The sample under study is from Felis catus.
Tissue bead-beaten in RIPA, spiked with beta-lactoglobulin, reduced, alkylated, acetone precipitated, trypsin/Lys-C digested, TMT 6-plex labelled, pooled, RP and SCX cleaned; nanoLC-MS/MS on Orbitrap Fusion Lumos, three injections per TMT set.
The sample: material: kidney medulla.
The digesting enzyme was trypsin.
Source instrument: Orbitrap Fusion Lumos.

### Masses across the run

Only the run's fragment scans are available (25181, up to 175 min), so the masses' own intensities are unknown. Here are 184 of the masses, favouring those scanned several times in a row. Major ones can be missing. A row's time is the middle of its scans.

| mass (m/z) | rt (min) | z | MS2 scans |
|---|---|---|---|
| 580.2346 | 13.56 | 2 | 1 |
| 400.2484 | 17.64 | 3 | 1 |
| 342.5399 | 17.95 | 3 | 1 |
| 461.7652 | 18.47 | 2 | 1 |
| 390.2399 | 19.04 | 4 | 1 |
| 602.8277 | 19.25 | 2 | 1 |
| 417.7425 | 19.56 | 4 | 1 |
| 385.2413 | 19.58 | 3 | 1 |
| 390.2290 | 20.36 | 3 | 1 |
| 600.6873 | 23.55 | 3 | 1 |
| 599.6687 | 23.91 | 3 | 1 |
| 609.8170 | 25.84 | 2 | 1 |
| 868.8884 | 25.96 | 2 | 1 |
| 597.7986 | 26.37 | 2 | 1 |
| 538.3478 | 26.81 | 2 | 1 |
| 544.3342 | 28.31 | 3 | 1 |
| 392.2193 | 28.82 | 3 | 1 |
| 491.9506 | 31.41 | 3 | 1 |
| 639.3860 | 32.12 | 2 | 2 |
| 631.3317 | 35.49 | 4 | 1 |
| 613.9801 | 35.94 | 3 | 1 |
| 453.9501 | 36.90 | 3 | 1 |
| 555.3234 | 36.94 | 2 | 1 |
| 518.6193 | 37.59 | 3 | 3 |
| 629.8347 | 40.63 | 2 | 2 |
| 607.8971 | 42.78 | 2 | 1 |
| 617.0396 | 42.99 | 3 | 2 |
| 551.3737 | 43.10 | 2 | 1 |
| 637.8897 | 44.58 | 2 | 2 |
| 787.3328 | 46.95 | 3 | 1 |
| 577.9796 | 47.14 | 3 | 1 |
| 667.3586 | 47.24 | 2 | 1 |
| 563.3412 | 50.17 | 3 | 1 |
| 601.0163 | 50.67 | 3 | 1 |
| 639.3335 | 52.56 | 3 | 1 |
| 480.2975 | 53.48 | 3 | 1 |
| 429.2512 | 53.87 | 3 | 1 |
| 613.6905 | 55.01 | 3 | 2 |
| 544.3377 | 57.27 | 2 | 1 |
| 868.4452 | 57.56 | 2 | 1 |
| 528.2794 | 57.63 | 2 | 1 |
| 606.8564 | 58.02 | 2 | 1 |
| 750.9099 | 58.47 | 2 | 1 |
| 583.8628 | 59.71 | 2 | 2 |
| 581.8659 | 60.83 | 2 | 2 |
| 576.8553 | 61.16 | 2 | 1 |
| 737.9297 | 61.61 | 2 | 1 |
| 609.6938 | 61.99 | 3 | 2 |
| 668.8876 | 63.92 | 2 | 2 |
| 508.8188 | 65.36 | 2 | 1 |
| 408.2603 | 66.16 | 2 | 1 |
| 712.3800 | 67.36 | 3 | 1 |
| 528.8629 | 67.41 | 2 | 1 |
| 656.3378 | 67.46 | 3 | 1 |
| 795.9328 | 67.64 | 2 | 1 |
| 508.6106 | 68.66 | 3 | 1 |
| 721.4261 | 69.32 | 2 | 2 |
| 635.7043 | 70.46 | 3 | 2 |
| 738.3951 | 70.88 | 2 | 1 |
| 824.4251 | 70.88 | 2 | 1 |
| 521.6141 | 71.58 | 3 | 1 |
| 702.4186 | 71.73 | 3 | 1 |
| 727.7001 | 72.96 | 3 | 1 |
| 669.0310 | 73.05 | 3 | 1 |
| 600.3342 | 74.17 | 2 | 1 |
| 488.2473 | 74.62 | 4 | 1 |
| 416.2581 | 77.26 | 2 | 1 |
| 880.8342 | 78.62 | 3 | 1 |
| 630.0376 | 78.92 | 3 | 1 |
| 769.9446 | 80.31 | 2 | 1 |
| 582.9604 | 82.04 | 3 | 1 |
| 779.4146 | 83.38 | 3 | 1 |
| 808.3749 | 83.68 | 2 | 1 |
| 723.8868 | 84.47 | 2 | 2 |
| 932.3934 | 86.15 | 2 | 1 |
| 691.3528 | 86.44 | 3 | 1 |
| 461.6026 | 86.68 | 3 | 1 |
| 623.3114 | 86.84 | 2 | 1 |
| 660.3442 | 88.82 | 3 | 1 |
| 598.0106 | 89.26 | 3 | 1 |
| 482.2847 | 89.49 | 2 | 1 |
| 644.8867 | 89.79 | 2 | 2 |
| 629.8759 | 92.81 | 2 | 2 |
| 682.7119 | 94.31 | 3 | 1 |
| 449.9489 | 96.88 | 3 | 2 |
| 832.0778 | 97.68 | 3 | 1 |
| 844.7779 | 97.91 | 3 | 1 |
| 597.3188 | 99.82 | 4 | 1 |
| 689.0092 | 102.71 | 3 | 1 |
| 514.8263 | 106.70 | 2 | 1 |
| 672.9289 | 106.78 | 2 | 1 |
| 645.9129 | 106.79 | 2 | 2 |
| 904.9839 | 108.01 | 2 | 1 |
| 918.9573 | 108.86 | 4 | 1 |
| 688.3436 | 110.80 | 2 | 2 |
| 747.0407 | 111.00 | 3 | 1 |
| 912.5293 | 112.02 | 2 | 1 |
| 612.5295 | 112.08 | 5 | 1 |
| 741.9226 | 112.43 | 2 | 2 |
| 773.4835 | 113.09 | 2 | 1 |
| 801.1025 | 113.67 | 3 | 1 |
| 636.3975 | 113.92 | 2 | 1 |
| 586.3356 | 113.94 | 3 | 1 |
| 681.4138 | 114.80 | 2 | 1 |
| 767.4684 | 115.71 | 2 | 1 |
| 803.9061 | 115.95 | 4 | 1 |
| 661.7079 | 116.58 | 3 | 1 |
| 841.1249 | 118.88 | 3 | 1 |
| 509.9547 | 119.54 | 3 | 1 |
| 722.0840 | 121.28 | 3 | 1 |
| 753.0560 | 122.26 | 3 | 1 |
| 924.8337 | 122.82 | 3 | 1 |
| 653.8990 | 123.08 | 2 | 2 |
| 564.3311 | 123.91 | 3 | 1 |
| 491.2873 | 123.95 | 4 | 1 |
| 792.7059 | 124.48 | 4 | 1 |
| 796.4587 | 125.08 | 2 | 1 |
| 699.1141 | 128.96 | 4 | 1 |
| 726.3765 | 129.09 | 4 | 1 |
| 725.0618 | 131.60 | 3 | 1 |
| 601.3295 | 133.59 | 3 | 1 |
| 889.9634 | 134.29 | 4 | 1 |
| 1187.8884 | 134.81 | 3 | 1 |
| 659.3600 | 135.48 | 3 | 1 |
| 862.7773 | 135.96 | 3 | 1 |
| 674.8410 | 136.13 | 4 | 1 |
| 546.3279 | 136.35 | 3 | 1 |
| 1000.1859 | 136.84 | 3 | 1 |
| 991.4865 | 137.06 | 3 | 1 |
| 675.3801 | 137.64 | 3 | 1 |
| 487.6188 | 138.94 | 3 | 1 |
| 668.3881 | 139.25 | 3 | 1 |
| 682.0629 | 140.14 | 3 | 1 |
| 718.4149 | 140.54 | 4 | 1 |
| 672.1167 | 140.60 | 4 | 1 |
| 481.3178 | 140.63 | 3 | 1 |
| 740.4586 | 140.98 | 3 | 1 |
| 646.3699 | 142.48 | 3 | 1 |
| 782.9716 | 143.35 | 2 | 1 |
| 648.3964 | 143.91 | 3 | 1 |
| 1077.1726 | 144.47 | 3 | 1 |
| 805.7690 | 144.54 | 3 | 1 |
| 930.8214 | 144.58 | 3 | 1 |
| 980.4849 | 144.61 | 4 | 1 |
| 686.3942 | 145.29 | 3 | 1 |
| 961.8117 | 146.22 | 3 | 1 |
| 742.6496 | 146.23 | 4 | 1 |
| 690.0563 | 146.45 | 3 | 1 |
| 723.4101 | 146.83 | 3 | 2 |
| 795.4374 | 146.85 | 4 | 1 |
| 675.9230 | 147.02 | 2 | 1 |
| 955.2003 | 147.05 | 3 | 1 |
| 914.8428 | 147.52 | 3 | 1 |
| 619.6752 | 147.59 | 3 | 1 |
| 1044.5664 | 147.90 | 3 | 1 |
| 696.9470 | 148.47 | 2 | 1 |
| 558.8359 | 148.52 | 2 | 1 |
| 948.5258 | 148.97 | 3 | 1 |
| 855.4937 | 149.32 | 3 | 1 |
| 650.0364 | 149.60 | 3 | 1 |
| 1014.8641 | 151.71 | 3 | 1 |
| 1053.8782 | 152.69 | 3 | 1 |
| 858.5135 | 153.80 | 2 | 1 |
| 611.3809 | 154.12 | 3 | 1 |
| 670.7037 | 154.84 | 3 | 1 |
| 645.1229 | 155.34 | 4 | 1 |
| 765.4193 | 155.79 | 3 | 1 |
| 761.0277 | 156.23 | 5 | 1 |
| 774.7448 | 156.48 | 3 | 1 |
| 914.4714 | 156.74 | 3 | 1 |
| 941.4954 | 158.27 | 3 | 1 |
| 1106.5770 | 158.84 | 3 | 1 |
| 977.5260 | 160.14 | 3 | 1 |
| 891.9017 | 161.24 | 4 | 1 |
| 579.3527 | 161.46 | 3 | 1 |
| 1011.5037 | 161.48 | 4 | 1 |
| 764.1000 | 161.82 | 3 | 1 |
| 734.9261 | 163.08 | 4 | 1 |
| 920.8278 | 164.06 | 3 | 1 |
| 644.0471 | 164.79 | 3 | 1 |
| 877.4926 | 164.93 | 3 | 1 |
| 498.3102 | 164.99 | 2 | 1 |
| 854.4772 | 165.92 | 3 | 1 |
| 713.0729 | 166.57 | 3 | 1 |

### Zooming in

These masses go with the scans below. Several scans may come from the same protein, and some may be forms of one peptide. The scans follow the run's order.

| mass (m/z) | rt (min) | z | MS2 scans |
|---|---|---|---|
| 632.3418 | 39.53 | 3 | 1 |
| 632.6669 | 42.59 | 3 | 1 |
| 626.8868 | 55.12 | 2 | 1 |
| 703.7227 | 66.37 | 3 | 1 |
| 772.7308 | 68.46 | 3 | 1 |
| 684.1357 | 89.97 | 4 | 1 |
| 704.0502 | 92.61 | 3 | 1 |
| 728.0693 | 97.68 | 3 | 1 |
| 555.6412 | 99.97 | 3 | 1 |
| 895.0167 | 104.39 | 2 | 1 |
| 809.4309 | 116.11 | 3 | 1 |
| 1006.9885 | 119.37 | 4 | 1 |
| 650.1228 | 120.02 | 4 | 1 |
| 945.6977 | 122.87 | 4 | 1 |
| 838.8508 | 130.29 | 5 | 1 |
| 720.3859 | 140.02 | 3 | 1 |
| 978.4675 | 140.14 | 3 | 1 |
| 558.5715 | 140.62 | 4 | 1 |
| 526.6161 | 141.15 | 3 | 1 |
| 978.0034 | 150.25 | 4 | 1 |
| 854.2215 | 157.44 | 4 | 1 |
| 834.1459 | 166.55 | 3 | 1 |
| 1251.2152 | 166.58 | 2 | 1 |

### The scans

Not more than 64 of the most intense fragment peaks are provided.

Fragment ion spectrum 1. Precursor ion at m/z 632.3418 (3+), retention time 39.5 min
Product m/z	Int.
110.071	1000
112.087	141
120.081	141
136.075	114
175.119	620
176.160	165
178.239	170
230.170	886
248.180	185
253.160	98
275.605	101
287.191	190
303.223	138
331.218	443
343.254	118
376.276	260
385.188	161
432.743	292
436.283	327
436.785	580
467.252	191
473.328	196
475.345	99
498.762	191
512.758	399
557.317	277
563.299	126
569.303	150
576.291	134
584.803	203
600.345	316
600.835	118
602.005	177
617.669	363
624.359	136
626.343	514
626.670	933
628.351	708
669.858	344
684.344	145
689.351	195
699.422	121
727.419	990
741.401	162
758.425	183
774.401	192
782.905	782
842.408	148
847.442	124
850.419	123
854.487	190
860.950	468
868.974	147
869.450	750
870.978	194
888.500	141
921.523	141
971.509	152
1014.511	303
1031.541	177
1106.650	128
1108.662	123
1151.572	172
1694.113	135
Annotated peaks:
mz,ion
175.119,y1
758.425,y6
1031.541,y8
584.803,y9 2+
669.858,y11 2+
331.218,b1
557.317,b3
628.351,b4
727.419,b5
432.743,b6 2+
512.758,b7 2+
569.303,b8 2+
782.905,b12 2+
860.950,b13 2+
741.401,y6-NH3
854.487,y7-NH3
1014.511,y8-NH3
1151.572,y9-NH3
576.291,y9-NH3 2+
303.223,a1
699.422,a5
626.343,parent-H2O 3+
626.670,parent-NH3 3+
110.071,immonium H
112.087,immonium R-NH3
230.170,cleaved tag
ID: [+229.1629]-TPEAVHC[+57.0215]LLEQGRR
Probability: 99%
From: Fatty acid synthase (FASN, A0ABI7YDG3)

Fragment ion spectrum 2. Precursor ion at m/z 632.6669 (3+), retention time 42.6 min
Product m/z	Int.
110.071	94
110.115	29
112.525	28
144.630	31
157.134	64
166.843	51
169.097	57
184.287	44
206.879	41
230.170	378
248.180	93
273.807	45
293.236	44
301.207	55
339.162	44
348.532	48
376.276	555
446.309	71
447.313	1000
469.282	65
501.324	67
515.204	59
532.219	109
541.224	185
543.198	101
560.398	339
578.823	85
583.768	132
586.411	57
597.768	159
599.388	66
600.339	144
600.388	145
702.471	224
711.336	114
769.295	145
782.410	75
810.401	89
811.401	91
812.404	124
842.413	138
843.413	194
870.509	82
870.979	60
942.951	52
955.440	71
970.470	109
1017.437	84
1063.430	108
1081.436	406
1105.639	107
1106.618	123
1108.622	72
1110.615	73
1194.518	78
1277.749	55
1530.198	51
Annotated peaks:
mz,ion
376.276,y1
447.313,y2
560.398,y3
702.471,y5
543.198,b5
769.295,b7
1081.436,b11
541.224,b11 2+
1194.518,b12
597.768,b12 2+
1017.437,b11-CH4SO
1063.430,b11-H2O
532.219,b11-H2O 2+
515.204,a5
169.097,internal PA
110.071,immonium H
230.170,cleaved tag
ID: SNM[+15.9949]GHPEPASGLAALAK[+229.1629]
Probability: 90%
From: Fatty acid synthase (FASN, A0ABI7YDG3)

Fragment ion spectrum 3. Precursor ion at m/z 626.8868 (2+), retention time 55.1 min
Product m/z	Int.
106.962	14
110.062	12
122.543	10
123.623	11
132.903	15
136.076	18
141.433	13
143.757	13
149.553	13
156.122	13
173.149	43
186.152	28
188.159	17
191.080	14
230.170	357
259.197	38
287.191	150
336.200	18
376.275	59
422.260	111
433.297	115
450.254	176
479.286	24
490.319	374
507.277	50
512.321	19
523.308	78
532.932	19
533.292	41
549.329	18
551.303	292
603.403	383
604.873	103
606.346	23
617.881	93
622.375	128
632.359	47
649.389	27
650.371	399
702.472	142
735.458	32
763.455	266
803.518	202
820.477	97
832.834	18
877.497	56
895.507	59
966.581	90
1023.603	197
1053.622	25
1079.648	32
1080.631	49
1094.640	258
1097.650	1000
Annotated peaks:
mz,ion
376.275,y1
433.297,y2
490.319,y3
603.403,y4
702.472,y5
803.518,y6
966.581,y7
287.191,b1
450.254,b2
551.303,b3
650.371,b4
763.455,b5
820.477,b6
877.497,b7
533.292,b3-H2O
632.359,b4-H2O
259.197,a1
422.260,a2
523.308,a3
622.375,a4
735.458,a5
617.881,parent-H2O 2+
136.076,immonium Y
230.170,cleaved tag
ID: [+229.1629]-GYTVLGGK[+229.1629]
Probability: 99%
From: Fatty acid synthase (FASN, A0ABI7YDG3)

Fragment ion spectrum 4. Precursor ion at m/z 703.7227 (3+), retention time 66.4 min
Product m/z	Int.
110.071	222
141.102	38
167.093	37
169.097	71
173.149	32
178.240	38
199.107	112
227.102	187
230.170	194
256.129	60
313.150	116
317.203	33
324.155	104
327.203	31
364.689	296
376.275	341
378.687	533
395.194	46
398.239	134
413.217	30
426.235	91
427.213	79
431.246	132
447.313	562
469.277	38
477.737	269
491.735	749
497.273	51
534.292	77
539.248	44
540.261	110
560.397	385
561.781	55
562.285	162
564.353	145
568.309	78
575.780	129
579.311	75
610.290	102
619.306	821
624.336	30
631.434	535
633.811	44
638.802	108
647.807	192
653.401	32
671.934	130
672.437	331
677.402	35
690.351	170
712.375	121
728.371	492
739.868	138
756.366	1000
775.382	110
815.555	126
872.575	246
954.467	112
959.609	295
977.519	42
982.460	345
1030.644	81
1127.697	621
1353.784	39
Relative to scan 2, the neutral mass is about 213.17 Da heavier. The peaks in common include scan 2's y1, y2 and y3. Shifted by that mass, divided by the ion's charge: scan 2's b5 to 756.366, b7 to 982.460, b11 2+ to 647.807.
Annotated peaks:
mz,ion
376.275,y1
447.313,y2
560.397,y3
631.434,y4
815.555,y6
872.575,y7
959.609,y8
1030.644,y9
1127.697,y10
564.353,y10 2+
1353.784,y12
677.402,y12 2+
317.203,b1
431.246,b2
562.285,b3
619.306,b4
756.366,b5
378.687,b5 2+
427.213,b6 2+
982.460,b7
491.735,b7 2+
540.261,b8 2+
575.780,b9 2+
647.807,b11 2+
739.868,b13 2+
775.382,b14 2+
610.290,b10-H2O 2+
638.802,b11-H2O 2+
534.292,a3
728.371,a5
954.467,a7
141.102,internal PA-CO
169.097,internal PA
199.107,internal PE-CO
227.102,internal PE
256.129,internal PAS
313.150,internal PASG
324.155,internal PEP
327.203,internal AALA
395.194,internal PEPA
426.235,internal PASGL
497.273,internal PASGLA
539.248,internal PEPASG
110.071,immonium H
230.170,cleaved tag
ID: [+229.1629]-SNMGHPEPASGLAALAK[+229.1629]
Probability: 99%
From: Fatty acid synthase (FASN, A0ABI7YDG3)

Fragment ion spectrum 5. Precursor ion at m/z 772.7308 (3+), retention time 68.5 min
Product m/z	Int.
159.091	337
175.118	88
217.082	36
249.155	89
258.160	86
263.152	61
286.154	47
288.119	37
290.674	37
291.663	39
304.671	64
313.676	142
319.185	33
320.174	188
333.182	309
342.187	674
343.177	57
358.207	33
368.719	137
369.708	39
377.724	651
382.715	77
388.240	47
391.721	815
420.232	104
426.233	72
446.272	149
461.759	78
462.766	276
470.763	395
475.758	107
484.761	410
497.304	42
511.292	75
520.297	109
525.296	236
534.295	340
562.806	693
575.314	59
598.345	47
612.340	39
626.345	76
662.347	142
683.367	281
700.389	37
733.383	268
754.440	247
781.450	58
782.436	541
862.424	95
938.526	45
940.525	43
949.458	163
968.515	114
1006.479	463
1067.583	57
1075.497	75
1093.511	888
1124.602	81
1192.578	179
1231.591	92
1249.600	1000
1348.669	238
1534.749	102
Annotated peaks:
mz,ion
175.118,y1
446.272,y4
575.314,y5
662.347,y6
733.383,y7
862.424,y8
949.458,y9
1006.479,y10
1093.511,y11
1192.578,y12
1249.600,y13
1348.669,y14
1534.749,y15
388.240,b2
525.296,b3
263.152,b3 2+
626.345,b4
313.676,b4 2+
683.367,b5
342.187,b5 2+
782.436,b6
391.721,b6 2+
968.515,b7
484.761,b7 2+
1067.583,b8
534.295,b8 2+
1124.602,b9
562.806,b9 2+
612.340,b10 2+
358.207,y3-NH3
1075.497,y11-H2O
1231.591,y13-H2O
304.671,b4-H2O 2+
333.182,b5-H2O 2+
382.715,b6-H2O 2+
475.758,b7-H2O 2+
497.304,a3
754.440,a6
940.525,a7
217.082,internal SE
258.160,internal VW-CO
286.154,internal VW
288.119,internal SEA
343.177,internal GVW
159.091,immonium W
ID: [+229.1629]-GTHTGVWVGVSGSEASEALSR
Probability: 99%
From: Fatty acid synthase (FASN, A0ABI7YDG3)

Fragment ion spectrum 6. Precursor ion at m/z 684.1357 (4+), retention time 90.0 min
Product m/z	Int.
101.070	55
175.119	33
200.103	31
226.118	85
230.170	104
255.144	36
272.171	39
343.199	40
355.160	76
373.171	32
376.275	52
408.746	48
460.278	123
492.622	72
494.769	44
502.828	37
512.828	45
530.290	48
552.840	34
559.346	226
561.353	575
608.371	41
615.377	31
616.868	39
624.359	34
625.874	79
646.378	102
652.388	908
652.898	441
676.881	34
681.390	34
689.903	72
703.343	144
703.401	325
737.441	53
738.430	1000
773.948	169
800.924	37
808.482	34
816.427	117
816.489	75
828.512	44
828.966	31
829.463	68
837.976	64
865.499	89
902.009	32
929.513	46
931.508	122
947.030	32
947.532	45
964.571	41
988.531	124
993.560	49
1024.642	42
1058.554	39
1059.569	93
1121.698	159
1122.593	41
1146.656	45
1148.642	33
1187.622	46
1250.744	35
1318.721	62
Annotated peaks:
mz,ion
175.119,y1
272.171,y2
1024.642,y7
512.828,y7 2+
1121.698,y8
561.353,y8 2+
1250.744,y9
625.874,y9 2+
689.903,y10 2+
738.430,y11 2+
492.622,y11 3+
773.948,y12 2+
837.976,y13 2+
902.009,y15 2+
460.278,b2
559.346,b3
646.378,b4
703.401,b5
816.489,b6
931.508,b7
988.531,b8
1059.569,b9
1187.622,b10
255.144,y2-NH3
552.840,y8-NH3 2+
616.868,y9-H2O 2+
681.390,y10-NH3 2+
828.966,y13-H2O 2+
829.463,y13-NH3 2+
200.103,internal AQ
226.118,internal PQ
343.199,internal VVSG
355.160,internal PQE
373.171,internal SGLD
101.070,immonium Q
230.170,cleaved tag
ID: [+229.1629]-MVVSGLDGAQAPQEPPK[+229.1629]QGLPR
Probability: 99%
From: Fatty acid synthase (FASN, A0ABI7YDG3)

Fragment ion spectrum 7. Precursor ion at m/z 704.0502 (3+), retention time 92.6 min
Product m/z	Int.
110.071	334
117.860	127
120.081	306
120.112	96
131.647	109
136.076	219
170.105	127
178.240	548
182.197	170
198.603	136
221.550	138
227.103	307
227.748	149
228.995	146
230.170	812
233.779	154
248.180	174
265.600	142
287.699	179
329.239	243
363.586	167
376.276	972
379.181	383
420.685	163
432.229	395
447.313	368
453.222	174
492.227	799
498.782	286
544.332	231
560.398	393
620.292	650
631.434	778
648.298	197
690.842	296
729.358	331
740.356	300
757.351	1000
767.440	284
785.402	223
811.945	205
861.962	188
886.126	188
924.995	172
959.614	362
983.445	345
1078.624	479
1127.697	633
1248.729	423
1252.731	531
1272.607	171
Against scan 4, this peptide measures about 0.98 Da heavier. The peaks in common include that scan's y1, y2, y3, y4, y8 and y10. Moved by the same mass, divided by the ion's charge: that scan's b2 to 432.229, b4 to 620.292, b5 to 757.351, b5 2+ to 379.181, b7 to 983.445.
Annotated peaks:
mz,ion
376.276,y1
447.313,y2
560.398,y3
631.434,y4
959.614,y8
1127.697,y10
432.229,b2
620.292,b4
757.351,b5
379.181,b5 2+
983.445,b7
492.227,b7 2+
648.298,b11 2+
740.356,b13 2+
729.358,a5
227.103,internal PE
110.071,immonium H
230.170,cleaved tag
ID: [+229.1629]-SN[+0.9840]MGHPEPASGLAALAK[+229.1629]
Probability: 98%
From: Fatty acid synthase (FASN, A0ABI7YDG3)

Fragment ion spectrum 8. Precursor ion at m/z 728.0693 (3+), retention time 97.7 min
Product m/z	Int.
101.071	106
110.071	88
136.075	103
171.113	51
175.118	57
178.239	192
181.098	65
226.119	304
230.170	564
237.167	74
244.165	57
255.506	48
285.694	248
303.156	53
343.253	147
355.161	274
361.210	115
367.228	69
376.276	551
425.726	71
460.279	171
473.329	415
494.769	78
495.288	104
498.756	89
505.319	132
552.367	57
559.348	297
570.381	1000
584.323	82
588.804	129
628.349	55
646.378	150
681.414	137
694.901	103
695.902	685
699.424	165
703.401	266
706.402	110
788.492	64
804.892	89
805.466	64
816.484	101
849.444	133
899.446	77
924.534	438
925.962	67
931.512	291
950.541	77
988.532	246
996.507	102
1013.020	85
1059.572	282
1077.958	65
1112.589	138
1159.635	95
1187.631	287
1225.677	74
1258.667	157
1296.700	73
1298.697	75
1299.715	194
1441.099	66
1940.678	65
Relative to scan 6, the neutral mass is about 551.33 Da lighter. Shared peaks include scan 6's b3, b4, b5, b6, b7, b8, b9 and b10. Moved by the same mass, divided by the ion's charge: scan 6's y7 2+ to 237.167 (y2 2+ here), y8 to 570.381 (y3 here), y8 2+ to 285.694 (y3 2+ here), y9 to 699.424 (y4 here).
Annotated peaks:
mz,ion
376.276,y1
473.329,y2
237.167,y2 2+
570.381,y3
285.694,y3 2+
699.424,y4
924.534,y6
361.210,b1
460.279,b2
559.348,b3
646.378,b4
703.401,b5
816.484,b6
931.512,b7
988.532,b8
1059.572,b9
1187.631,b10
1258.667,b11
552.367,y3-H2O
681.414,y4-H2O
788.492,a6
1159.635,a10
171.113,internal GL
226.119,internal PQ
355.161,internal PQE
101.071,immonium Q
230.170,cleaved tag
ID: [+229.1629]-MVVSGLDGAQAPQEPPK[+229.1629]
Probability: 99%
From: Fatty acid synthase (FASN, A0ABI7YDG3)

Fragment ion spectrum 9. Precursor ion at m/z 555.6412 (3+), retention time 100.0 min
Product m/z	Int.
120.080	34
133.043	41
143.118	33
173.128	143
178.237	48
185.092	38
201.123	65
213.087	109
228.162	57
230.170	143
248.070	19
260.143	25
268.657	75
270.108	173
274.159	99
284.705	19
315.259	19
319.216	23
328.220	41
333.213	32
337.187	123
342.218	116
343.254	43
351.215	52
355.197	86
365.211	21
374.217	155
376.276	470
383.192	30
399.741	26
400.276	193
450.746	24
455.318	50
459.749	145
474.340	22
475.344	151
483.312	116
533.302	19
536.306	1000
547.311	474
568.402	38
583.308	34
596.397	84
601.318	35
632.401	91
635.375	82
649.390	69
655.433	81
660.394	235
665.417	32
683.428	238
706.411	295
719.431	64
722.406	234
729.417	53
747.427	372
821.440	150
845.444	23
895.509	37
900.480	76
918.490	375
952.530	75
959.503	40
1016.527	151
Annotated peaks:
mz,ion
376.276,y1
536.306,y2
268.657,y2 2+
649.390,y3
706.411,y4
821.440,y5
918.490,y6
459.749,y6 2+
343.254,b1
400.276,b2
547.311,b3
660.394,b4
747.427,b5
959.503,b7
1016.527,b8
260.143,y2-NH3 2+
900.480,y6-H2O
450.746,y6-H2O 2+
483.312,b3-CH4SO
596.397,b4-CH4SO
683.428,b5-CH4SO
729.417,b5-H2O
895.509,b7-CH4SO
952.530,b8-CH4SO
315.259,a1
632.401,a4
719.431,a5
173.128,internal LS-CO
185.092,internal SP
201.123,internal LS
213.087,internal PD
270.108,internal PDG
383.192,internal PDGI
133.043,immonium C(cam)
230.170,cleaved tag
ID: [+229.1629]-LGM[+15.9949]LSPDGIC[+57.0215]K[+229.1629]
Probability: 99%
From: Fatty acid synthase (FASN, A0ABI7YDG3)

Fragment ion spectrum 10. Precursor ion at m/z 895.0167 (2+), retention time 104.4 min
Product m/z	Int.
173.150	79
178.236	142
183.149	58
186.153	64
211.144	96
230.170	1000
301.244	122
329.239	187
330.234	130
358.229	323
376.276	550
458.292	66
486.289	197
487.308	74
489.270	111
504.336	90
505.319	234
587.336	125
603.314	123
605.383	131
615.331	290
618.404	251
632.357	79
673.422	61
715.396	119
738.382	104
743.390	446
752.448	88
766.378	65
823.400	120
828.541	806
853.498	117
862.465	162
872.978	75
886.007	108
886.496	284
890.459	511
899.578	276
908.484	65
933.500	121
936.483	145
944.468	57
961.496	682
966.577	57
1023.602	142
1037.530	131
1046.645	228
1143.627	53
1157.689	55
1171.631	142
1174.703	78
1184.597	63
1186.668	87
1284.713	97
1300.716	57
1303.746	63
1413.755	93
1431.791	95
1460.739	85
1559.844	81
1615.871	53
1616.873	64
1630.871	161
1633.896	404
Annotated peaks:
mz,ion
376.276,y1
505.319,y2
618.404,y3
828.541,y5
899.578,y6
1046.645,y7
1174.703,y8
1303.746,y9
358.229,b1
486.289,b2
615.331,b3
743.390,b4
890.459,b5
961.496,b6
1171.631,b8
1284.713,b9
1413.755,b10
487.308,y2-H2O
944.468,b6-NH3
330.234,a1
458.292,a2
587.336,a3
715.396,a4
862.465,a5
933.500,a6
886.007,parent-H2O 2+
886.496,parent-NH3 2+
183.149,internal PI-CO
211.144,internal PI
230.170,cleaved tag
ID: [+229.1629]-QQEQFAPILEK[+229.1629]
Probability: 99%
From: Fatty acid synthase (FASN, A0ABI7YDG3)
Apparently also in the isolation window: [+229.1629]-VC[+57.0215]NYGLTFTQK[+229.1629]/2 at m/z 894.99, with b2 489.270, y2 504.336, b3 603.314, y3 605.383, y4 752.448, b4 766.378, b5 823.400, y5 853.498, b6 936.483, y6 966.577, y7 1023.602, b7 1037.530, b8 1184.597, y8 1186.668, y9 1300.716, y10 1460.739

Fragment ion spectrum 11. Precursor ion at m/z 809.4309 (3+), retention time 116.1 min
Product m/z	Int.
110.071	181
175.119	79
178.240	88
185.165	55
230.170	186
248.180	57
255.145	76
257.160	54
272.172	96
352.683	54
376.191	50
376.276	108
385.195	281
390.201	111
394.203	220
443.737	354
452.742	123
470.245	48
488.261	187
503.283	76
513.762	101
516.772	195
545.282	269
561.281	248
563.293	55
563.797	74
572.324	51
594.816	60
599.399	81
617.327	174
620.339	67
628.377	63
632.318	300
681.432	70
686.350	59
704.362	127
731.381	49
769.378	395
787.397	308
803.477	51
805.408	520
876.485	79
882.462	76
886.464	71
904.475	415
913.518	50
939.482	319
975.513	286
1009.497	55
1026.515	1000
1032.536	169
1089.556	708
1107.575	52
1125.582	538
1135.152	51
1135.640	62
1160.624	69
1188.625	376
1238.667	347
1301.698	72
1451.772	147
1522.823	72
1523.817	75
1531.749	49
Annotated peaks:
mz,ion
175.119,y1
272.172,y2
561.281,y5
632.318,y6
769.378,y7
385.195,y7 2+
882.462,y8
939.482,y9
470.245,y9 2+
1026.515,y10
513.762,y10 2+
1125.582,y11
563.293,y11 2+
1238.667,y12
1451.772,y15
1522.823,y16
390.201,b1
503.283,b2
617.327,b3
704.362,b4
805.408,b5
904.475,b6
975.513,b7
1032.536,b8
1089.556,b9
1188.625,b10
1301.698,b11
255.145,y2-NH3
376.191,y7-H2O 2+
1009.497,y10-NH3
1107.575,y11-H2O
686.350,b4-H2O
787.397,b5-H2O
886.464,b6-H2O
876.485,a6
1160.624,a10
110.071,immonium H
230.170,cleaved tag
563.797,y11 2+ 13C
1523.817,y16 13C
ID: [+229.1629]-C[+57.0215]LNSTVAGGVLVSGLHASMAPR
Probability: 99%
From: Fatty acid synthase (FASN, A0ABI7YDG3)

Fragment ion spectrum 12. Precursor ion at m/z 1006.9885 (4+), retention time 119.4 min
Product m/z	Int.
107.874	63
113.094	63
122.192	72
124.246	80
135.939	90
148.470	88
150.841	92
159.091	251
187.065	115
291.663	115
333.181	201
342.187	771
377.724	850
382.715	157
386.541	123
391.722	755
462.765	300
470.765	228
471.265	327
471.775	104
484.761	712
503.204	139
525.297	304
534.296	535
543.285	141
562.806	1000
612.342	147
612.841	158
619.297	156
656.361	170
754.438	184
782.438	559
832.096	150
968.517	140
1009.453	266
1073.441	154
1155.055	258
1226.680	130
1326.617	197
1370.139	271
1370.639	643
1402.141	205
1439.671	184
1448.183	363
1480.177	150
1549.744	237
Relative to scan 5, this peptide measures about 1708.75 Da heavier. Shared peaks include scan 5's b5 2+, b6, b6 2+, b7, b7 2+, b8 2+, b9 2+ and b10 2+.
Annotated peaks:
mz,ion
619.297,y5
1073.441,y9
525.297,b3
342.187,b5 2+
782.438,b6
391.722,b6 2+
968.517,b7
484.761,b7 2+
534.296,b8 2+
562.806,b9 2+
612.342,b10 2+
503.204,y4-NH3
1009.453,y9-CH4SO
333.181,b5-H2O 2+
382.715,b6-H2O 2+
754.438,a6
159.091,immonium W
612.841,b10 2+ 13C
ID: [+229.1629]-GTHTGVWVGVSGSEASEALSRDPETLVGYSM[+15.9949]VGC[+57.0215]QR
Probability: 90%
From: Fatty acid synthase (FASN, A0ABI7YDG3)

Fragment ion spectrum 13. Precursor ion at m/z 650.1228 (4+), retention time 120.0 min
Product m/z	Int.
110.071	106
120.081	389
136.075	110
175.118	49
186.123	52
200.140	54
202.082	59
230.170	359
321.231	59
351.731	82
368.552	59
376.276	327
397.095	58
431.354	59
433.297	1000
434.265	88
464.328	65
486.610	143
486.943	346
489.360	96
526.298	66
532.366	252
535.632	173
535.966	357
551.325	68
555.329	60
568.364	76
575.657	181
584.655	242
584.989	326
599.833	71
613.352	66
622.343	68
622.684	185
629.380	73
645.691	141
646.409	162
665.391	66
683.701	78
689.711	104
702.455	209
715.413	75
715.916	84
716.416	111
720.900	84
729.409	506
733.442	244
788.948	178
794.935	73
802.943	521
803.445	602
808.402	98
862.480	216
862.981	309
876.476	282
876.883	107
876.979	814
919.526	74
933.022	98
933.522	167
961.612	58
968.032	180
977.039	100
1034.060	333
Annotated peaks:
mz,ion
376.276,y1
433.297,y2
532.366,y3
646.409,y4
733.442,y5
702.455,b2
351.731,b2 2+
551.325,b5 2+
729.409,b8 2+
486.610,b8 3+
802.943,b9 2+
535.632,b9 3+
876.476,b10 2+
584.655,b10 3+
933.022,b11 2+
622.343,b11 3+
629.380,y4-NH3
716.416,y5-NH3
599.833,b6-NH3 2+
720.900,b8-NH3 2+
968.032,b12-NH3 2+
202.082,internal SN
120.081,immonium F
230.170,cleaved tag
584.989,b10 3+ 13C
803.445,b9 2+ 13C
933.522,b11 2+ 13C
ID: [+229.1629]-K[+229.1629]DQRDNLEFFLSNVGK[+229.1629]
Probability: 99%
From: Fatty acid synthase (FASN, A0ABI7YDG3)

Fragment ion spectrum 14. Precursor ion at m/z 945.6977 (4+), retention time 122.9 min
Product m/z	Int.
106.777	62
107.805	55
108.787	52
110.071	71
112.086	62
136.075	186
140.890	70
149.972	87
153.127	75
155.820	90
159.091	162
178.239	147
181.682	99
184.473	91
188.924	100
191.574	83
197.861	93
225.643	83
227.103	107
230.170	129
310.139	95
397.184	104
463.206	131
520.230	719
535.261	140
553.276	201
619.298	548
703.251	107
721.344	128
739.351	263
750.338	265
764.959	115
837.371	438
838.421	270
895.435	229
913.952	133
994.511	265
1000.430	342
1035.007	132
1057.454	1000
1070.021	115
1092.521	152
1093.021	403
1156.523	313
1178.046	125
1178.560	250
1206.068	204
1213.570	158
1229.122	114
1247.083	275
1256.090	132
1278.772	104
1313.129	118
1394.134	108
Annotated peaks:
mz,ion
463.206,y3
520.230,y4
619.298,y5
750.338,y6
837.371,y7
1000.430,y8
1057.454,y9
1156.523,y10
1070.021,y19 2+
1178.046,y21 2+
1213.570,y22 2+
397.184,b4
553.276,b6
739.351,b7
838.421,b8
895.435,b9
994.511,b10
1035.007,b21 2+
1092.521,b22 2+
1256.090,b25 2+
535.261,b6-H2O
721.344,b7-H2O
1247.083,b25-H2O 2+
227.103,internal PE
110.071,immonium H
112.086,immonium R-NH3
136.075,immonium Y
159.091,immonium W
ID: GTHTGVWVGVSGSEASEALSRDPETLVGYSMVGC[+57.0215]QR
Probability: 99%
From: Fatty acid synthase (FASN, A0ABI7YDG3)

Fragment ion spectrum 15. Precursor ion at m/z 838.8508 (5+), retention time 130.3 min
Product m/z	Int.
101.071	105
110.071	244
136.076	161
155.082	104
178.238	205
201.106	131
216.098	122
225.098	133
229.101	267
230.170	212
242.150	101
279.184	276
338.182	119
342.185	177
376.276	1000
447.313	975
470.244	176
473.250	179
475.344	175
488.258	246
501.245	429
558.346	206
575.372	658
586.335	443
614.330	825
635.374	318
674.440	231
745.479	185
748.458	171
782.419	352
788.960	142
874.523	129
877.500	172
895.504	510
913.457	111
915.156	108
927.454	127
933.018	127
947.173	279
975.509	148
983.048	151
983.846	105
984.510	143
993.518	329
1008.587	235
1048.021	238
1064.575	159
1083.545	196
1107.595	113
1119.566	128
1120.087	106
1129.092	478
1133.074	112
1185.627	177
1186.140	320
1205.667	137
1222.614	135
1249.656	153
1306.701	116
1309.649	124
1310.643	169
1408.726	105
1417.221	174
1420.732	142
Annotated peaks:
mz,ion
376.276,y1
447.313,y2
575.372,y3
674.440,y4
745.479,y5
874.523,y6
788.960,y12 2+
983.048,y16 2+
1064.575,y17 2+
1129.092,y18 2+
1185.627,y19 2+
1249.656,y20 2+
947.173,y23 3+
501.245,b4
614.330,b5
782.419,b7
895.504,b8
1008.587,b9
558.346,y3-NH3
1120.087,y18-H2O 2+
877.500,b8-H2O
1205.667,b11-H2O
473.250,a4
586.335,a5
201.106,internal PM-CO
216.098,internal NT
225.098,internal SH
229.101,internal PM
242.150,internal LQ
338.182,internal SHI
342.185,internal PML
470.244,internal QPML
101.071,immonium Q
110.071,immonium H
136.076,immonium Y
230.170,cleaved tag
ID: LYSHIPALLNTQPMLQLEYTATDRHPQALEAVQAK[+229.1629]
Probability: 99%
From: Fatty acid synthase (FASN, A0ABI7YDG3)

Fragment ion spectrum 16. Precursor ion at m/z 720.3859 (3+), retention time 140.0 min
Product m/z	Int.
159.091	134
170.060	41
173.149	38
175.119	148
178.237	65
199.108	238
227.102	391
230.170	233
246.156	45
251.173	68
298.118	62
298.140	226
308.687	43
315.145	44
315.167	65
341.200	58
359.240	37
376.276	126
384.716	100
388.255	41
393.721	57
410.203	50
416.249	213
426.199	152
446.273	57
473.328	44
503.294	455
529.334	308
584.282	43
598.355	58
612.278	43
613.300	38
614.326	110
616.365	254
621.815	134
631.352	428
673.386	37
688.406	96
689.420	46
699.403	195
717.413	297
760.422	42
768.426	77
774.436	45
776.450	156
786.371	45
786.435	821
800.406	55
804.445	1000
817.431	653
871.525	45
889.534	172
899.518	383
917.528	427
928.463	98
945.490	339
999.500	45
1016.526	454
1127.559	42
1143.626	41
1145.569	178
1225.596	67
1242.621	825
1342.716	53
Annotated peaks:
mz,ion
175.119,y1
246.156,y2
359.240,y3
446.273,y4
503.294,y5
631.352,y6
817.431,y7
945.490,y8
1016.526,y9
1145.569,y10
1242.621,y11
621.815,y11 2+
416.249,b1
529.334,b2
616.365,b3
717.413,b4
804.445,b5
917.528,b6
1143.626,b8
1342.716,b10
614.326,y6-NH3
800.406,y7-NH3
928.463,y8-NH3
999.500,y9-NH3
1127.559,y10-H2O
1225.596,y11-NH3
613.300,y11-NH3 2+
598.355,b3-H2O
699.403,b4-H2O
786.435,b5-H2O
899.518,b6-H2O
388.255,a1
689.420,a4
776.450,a5
889.534,a6
199.108,internal PE-CO
227.102,internal PE
298.140,internal PEA
315.145,internal QW
426.199,internal PEAQ
612.278,internal PEAQW
159.091,immonium W
230.170,cleaved tag
ID: [+229.1629]-WLSTSIPEAQWQGSLAR
Probability: 99%
From: Fatty acid synthase (FASN, A0ABI7YDG3)

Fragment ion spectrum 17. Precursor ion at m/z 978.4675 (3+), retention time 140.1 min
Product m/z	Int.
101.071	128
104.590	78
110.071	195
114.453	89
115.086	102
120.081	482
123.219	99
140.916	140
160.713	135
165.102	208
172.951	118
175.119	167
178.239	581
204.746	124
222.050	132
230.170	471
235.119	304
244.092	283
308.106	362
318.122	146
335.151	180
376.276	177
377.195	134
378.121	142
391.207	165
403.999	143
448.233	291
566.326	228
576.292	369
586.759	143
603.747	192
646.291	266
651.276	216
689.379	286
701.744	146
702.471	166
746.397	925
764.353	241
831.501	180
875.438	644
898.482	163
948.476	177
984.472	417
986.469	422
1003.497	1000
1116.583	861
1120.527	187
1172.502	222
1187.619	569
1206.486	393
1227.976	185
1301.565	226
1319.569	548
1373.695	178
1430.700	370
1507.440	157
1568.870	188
Annotated peaks:
mz,ion
175.119,y1
335.151,y2
448.233,y3
576.292,y4
689.379,y5
746.397,y6
875.438,y7
1003.497,y8
1116.583,y9
1187.619,y10
1373.695,y12
1430.700,y13
308.106,b2
1206.486,b10
603.747,b10 2+
1319.569,b11
318.122,y2-NH3
986.469,y8-NH3
1301.565,b11-H2O
235.119,internal PH
244.092,internal AGD
651.276,internal PHTEEG
101.071,immonium Q
110.071,immonium H
120.081,immonium F
ID: FC[+57.0215]FTPHTEEGLLAGDAALQEGLQLC[+57.0215]R
Probability: 99%
From: Fatty acid synthase (FASN, A0ABI7YDG3)

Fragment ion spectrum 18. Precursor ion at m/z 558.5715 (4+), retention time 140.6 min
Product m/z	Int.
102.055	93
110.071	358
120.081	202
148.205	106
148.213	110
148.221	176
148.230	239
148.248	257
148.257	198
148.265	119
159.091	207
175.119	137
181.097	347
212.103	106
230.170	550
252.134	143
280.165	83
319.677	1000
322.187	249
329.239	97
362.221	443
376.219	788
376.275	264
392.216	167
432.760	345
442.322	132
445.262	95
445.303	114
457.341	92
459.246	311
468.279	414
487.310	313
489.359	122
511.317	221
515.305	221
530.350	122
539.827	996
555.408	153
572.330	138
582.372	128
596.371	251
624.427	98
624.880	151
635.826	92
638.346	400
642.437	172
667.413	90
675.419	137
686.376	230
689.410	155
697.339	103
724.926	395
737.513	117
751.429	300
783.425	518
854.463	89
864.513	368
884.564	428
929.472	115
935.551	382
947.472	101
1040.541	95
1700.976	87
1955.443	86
Annotated peaks:
mz,ion
175.119,y1
322.187,y2
459.246,y3
572.330,y4
686.376,y5
783.425,y6
392.216,y6 2+
854.463,y7
1040.541,y8
329.239,b1
442.322,b2
555.408,b3
642.437,b4
884.564,b6
511.317,b7 2+
539.827,b8 2+
596.371,b9 2+
689.410,b10 2+
724.926,b11 2+
624.427,b4-H2O
737.513,b5-H2O
102.055,immonium E
110.071,immonium H
120.081,immonium F
159.091,immonium W
230.170,cleaved tag
ID: [+229.1629]-VLLSLEHGLWAPNLHFR
Probability: 99%
From: Fatty acid synthase (FASN, A0ABI7YDG3)

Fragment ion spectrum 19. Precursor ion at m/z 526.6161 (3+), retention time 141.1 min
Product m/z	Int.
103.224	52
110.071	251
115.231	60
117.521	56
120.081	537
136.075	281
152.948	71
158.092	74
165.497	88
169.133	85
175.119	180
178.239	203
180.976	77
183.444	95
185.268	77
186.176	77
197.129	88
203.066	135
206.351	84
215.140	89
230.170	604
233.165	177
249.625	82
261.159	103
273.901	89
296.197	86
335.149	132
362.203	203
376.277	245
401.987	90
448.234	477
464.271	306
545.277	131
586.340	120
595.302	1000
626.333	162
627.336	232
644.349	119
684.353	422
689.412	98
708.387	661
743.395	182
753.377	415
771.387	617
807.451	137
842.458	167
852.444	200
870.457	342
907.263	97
Annotated peaks:
mz,ion
175.119,y1
335.149,y2
448.234,y3
595.302,y4
708.387,y5
807.451,y6
464.271,b2
627.336,b3
684.353,b4
771.387,b5
870.457,b6
158.092,y1-NH3
753.377,b5-H2O
852.444,b6-H2O
743.395,a5
842.458,a6
233.165,internal LF-CO
261.159,internal LF
120.081,immonium F
136.075,immonium Y
230.170,cleaved tag
ID: [+229.1629]-SFYGSVLFLC[+57.0215]R
Probability: 99%
From: Fatty acid synthase (FASN, A0ABI7YDG3)

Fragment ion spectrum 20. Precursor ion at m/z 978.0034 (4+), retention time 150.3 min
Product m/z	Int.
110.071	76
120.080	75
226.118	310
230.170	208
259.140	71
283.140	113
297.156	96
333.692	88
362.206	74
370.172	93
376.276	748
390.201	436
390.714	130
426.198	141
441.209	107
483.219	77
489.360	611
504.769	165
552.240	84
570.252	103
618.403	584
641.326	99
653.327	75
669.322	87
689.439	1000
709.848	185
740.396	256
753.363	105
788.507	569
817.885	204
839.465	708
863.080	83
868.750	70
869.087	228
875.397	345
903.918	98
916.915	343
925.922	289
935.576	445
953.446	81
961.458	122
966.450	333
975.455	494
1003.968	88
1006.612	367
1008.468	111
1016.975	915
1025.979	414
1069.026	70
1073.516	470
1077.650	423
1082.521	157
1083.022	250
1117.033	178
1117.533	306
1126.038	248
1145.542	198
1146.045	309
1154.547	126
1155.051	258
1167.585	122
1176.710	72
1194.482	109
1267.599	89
Annotated peaks:
mz,ion
376.276,y1
489.360,y2
618.403,y3
689.439,y4
788.507,y5
935.576,y6
1006.612,y7
1077.650,y8
1176.710,y9
390.201,b1
641.326,b4
740.396,b5
839.465,b6
1167.585,b9
709.848,b11 2+
753.363,b12 2+
817.885,b13 2+
875.397,b14 2+
925.922,b15 2+
975.455,b16 2+
1025.979,b17 2+
1082.521,b18 2+
1126.038,b19 2+
1154.547,b20 2+
916.915,b15-H2O 2+
966.450,b16-H2O 2+
1016.975,b17-H2O 2+
1073.516,b18-H2O 2+
1117.033,b19-H2O 2+
1117.533,b19-NH3 2+
1145.542,b20-H2O 2+
1146.045,b20-NH3 2+
362.206,a1
226.118,internal PQ
283.140,internal GPQ
297.156,internal PQA
370.172,internal SGPQ
426.198,internal PQAE
110.071,immonium H
120.080,immonium F
230.170,cleaved tag
1083.022,b18 2+ 13C
1155.051,b20 2+ 13C
ID: [+229.1629]-C[+57.0215]PPGVVPAC[+57.0215]HNSEDTVTISGPQAEVAAFVAELK[+229.1629]
Probability: 99%
From: Fatty acid synthase (FASN, A0ABI7YDG3)

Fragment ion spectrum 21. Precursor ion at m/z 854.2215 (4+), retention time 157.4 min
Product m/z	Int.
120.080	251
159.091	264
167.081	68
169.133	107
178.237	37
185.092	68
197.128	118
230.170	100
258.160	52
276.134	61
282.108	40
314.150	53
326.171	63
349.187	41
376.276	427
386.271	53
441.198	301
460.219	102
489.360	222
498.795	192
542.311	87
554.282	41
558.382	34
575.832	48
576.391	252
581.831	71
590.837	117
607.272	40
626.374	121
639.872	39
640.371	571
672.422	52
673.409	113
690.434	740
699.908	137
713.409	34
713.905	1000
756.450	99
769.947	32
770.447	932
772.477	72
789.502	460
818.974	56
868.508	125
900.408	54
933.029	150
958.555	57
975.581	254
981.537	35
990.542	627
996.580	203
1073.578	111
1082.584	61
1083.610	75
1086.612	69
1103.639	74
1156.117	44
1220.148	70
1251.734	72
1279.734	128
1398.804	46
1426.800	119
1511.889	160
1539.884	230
Annotated peaks:
mz,ion
376.276,y1
489.360,y2
576.391,y3
690.434,y4
789.502,y5
975.581,y6
1103.639,y7
386.271,b1
996.580,b6
498.795,b6 2+
1083.610,b7
542.311,b7 2+
590.837,b8 2+
1279.734,b9
640.371,b9 2+
1426.800,b10
713.905,b10 2+
1539.884,b11
770.447,b11 2+
818.974,b12 2+
868.508,b13 2+
933.029,b14 2+
990.542,b15 2+
1082.584,b17 2+
1156.117,b18 2+
1220.148,b19 2+
558.382,y3-H2O
672.422,y4-H2O
673.409,y4-NH3
772.477,y5-NH3
958.555,y6-NH3
1086.612,y7-NH3
581.831,b8-H2O 2+
981.537,b15-H2O 2+
1073.578,b17-H2O 2+
1251.734,a9
1398.804,a10
1511.889,a11
167.081,internal SP-H2O
169.133,internal PV-CO
185.092,internal SP
197.128,internal PV
276.134,internal FQ
326.171,internal PVE
441.198,internal PVED
460.219,internal PSFQ
120.080,immonium F
159.091,immonium W
230.170,cleaved tag
ID: [+229.1629]-RPVLWDSPVFLPVEDPSFQWVNSLK[+229.1629]
Probability: 99%
From: Fatty acid synthase (FASN, A0ABI7YDG3)

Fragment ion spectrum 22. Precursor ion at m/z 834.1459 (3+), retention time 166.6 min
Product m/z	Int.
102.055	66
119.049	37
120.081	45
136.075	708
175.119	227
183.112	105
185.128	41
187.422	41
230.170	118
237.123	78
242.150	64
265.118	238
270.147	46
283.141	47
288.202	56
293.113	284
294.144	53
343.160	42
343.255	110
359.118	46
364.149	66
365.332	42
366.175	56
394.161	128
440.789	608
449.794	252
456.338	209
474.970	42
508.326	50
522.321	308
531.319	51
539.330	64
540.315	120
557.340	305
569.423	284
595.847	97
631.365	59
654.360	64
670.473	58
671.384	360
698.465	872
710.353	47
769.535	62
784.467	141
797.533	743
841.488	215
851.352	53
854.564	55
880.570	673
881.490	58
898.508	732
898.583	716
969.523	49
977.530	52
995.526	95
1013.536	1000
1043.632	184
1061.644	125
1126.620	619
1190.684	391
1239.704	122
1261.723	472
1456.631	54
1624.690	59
Annotated peaks:
mz,ion
175.119,y1
288.202,y2
557.340,y5
671.384,y6
784.467,y7
841.488,y8
898.508,y9
1013.536,y10
1126.620,y11
1239.704,y12
343.255,b1
456.338,b2
569.423,b3
698.465,b4
797.533,b5
898.583,b6
1061.644,b7
1190.684,b8
1261.723,b9
539.330,y5-H2O
540.315,y5-NH3
654.360,y6-NH3
881.490,y9-NH3
995.526,y10-H2O
880.570,b6-H2O
1043.632,b7-H2O
670.473,a4
769.535,a5
185.128,internal AI
237.123,internal TY-CO
265.118,internal TY
270.147,internal PAT
283.141,internal NPA
293.113,internal YE
343.160,internal LDGG
364.149,internal YEA
394.161,internal TYE
102.055,immonium E
136.075,immonium Y
230.170,cleaved tag
ID: [+229.1629]-LLLEVTYEAILDGGINPATLR
Probability: 99%
From: Fatty acid synthase (FASN, A0ABI7YDG3)

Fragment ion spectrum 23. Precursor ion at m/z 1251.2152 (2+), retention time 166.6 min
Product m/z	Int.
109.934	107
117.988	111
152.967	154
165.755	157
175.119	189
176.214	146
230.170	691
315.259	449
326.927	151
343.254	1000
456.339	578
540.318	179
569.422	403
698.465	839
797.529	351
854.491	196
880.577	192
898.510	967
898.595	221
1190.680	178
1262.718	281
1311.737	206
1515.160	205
Annotated peaks:
mz,ion
175.119,y1
898.510,y9
343.254,b1
456.339,b2
569.422,b3
698.465,b4
797.529,b5
1190.680,b8
540.318,y5-NH3
880.577,b6-H2O
315.259,a1
230.170,cleaved tag
ID: [+229.1629]-LLLEVTYEAILDGGINPATLR via the M+1 peak
Probability: 90%
From: Fatty acid synthase (FASN, A0ABI7YDG3)

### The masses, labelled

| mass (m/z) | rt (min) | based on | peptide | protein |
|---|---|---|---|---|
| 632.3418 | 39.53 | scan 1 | [+229.1629]-TPEAVHC[+57.0215]LLEQGRR | FASN |
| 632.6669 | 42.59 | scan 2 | SNM[+15.9949]GHPEPASGLAALAK[+229.1629] | FASN |
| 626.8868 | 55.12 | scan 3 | [+229.1629]-GYTVLGGK[+229.1629] | FASN |
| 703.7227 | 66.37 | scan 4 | [+229.1629]-SNMGHPEPASGLAALAK[+229.1629] | FASN |
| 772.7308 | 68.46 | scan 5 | [+229.1629]-GTHTGVWVGVSGSEASEALSR | FASN |
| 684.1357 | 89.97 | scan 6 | [+229.1629]-MVVSGLDGAQAPQEPPK[+229.1629]QGLPR | FASN |
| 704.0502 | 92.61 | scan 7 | [+229.1629]-SN[+0.9840]MGHPEPASGLAALAK[+229.1629] | FASN |
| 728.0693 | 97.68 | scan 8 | [+229.1629]-MVVSGLDGAQAPQEPPK[+229.1629] | FASN |
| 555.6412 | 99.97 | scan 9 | [+229.1629]-LGM[+15.9949]LSPDGIC[+57.0215]K[+229.1629] | FASN |
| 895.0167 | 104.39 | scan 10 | [+229.1629]-QQEQFAPILEK[+229.1629] | FASN |
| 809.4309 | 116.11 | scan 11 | [+229.1629]-C[+57.0215]LNSTVAGGVLVSGLHASMAPR | FASN |
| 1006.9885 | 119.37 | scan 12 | [+229.1629]-GTHTGVWVGVSGSEASEALSRDPETLVGYSM[+15.9949]VGC[+57.0215]QR | FASN |
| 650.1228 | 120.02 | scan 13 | [+229.1629]-K[+229.1629]DQRDNLEFFLSNVGK[+229.1629] | FASN |
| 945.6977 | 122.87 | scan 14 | GTHTGVWVGVSGSEASEALSRDPETLVGYSMVGC[+57.0215]QR | FASN |
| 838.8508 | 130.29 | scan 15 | LYSHIPALLNTQPMLQLEYTATDRHPQALEAVQAK[+229.1629] | FASN |
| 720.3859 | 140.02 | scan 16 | [+229.1629]-WLSTSIPEAQWQGSLAR | FASN |
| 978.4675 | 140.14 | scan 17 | FC[+57.0215]FTPHTEEGLLAGDAALQEGLQLC[+57.0215]R | FASN |
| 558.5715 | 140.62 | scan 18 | [+229.1629]-VLLSLEHGLWAPNLHFR | FASN |
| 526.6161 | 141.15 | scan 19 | [+229.1629]-SFYGSVLFLC[+57.0215]R | FASN |
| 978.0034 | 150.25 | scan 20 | [+229.1629]-C[+57.0215]PPGVVPAC[+57.0215]HNSEDTVTISGPQAEVAAFVAELK[+229.1629] | FASN |
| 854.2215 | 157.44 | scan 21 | [+229.1629]-RPVLWDSPVFLPVEDPSFQWVNSLK[+229.1629] | FASN |
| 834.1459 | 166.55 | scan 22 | [+229.1629]-LLLEVTYEAILDGGINPATLR | FASN |
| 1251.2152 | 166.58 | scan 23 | [+229.1629]-LLLEVTYEAILDGGINPATLR via the M+1 peak | FASN |

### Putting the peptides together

- Scans 1, 2, 3, 4, 5, 6, 7, 8, 9, 10, 11, 12, 13, 14, 15, 16, 17, 18, 19, 20, 21, 22 and 23: 19 peptides of Fatty acid synthase (FASN, A0ABI7YDG3). These scans cover residues 234-290, 356-366, 480-513, 583-596, 622-629, 787-819, 865-881, 940-955, 1238-1259, 1261-1297, 1314-1335, 1407-1441 and 1550-1585 of its 2668 residues.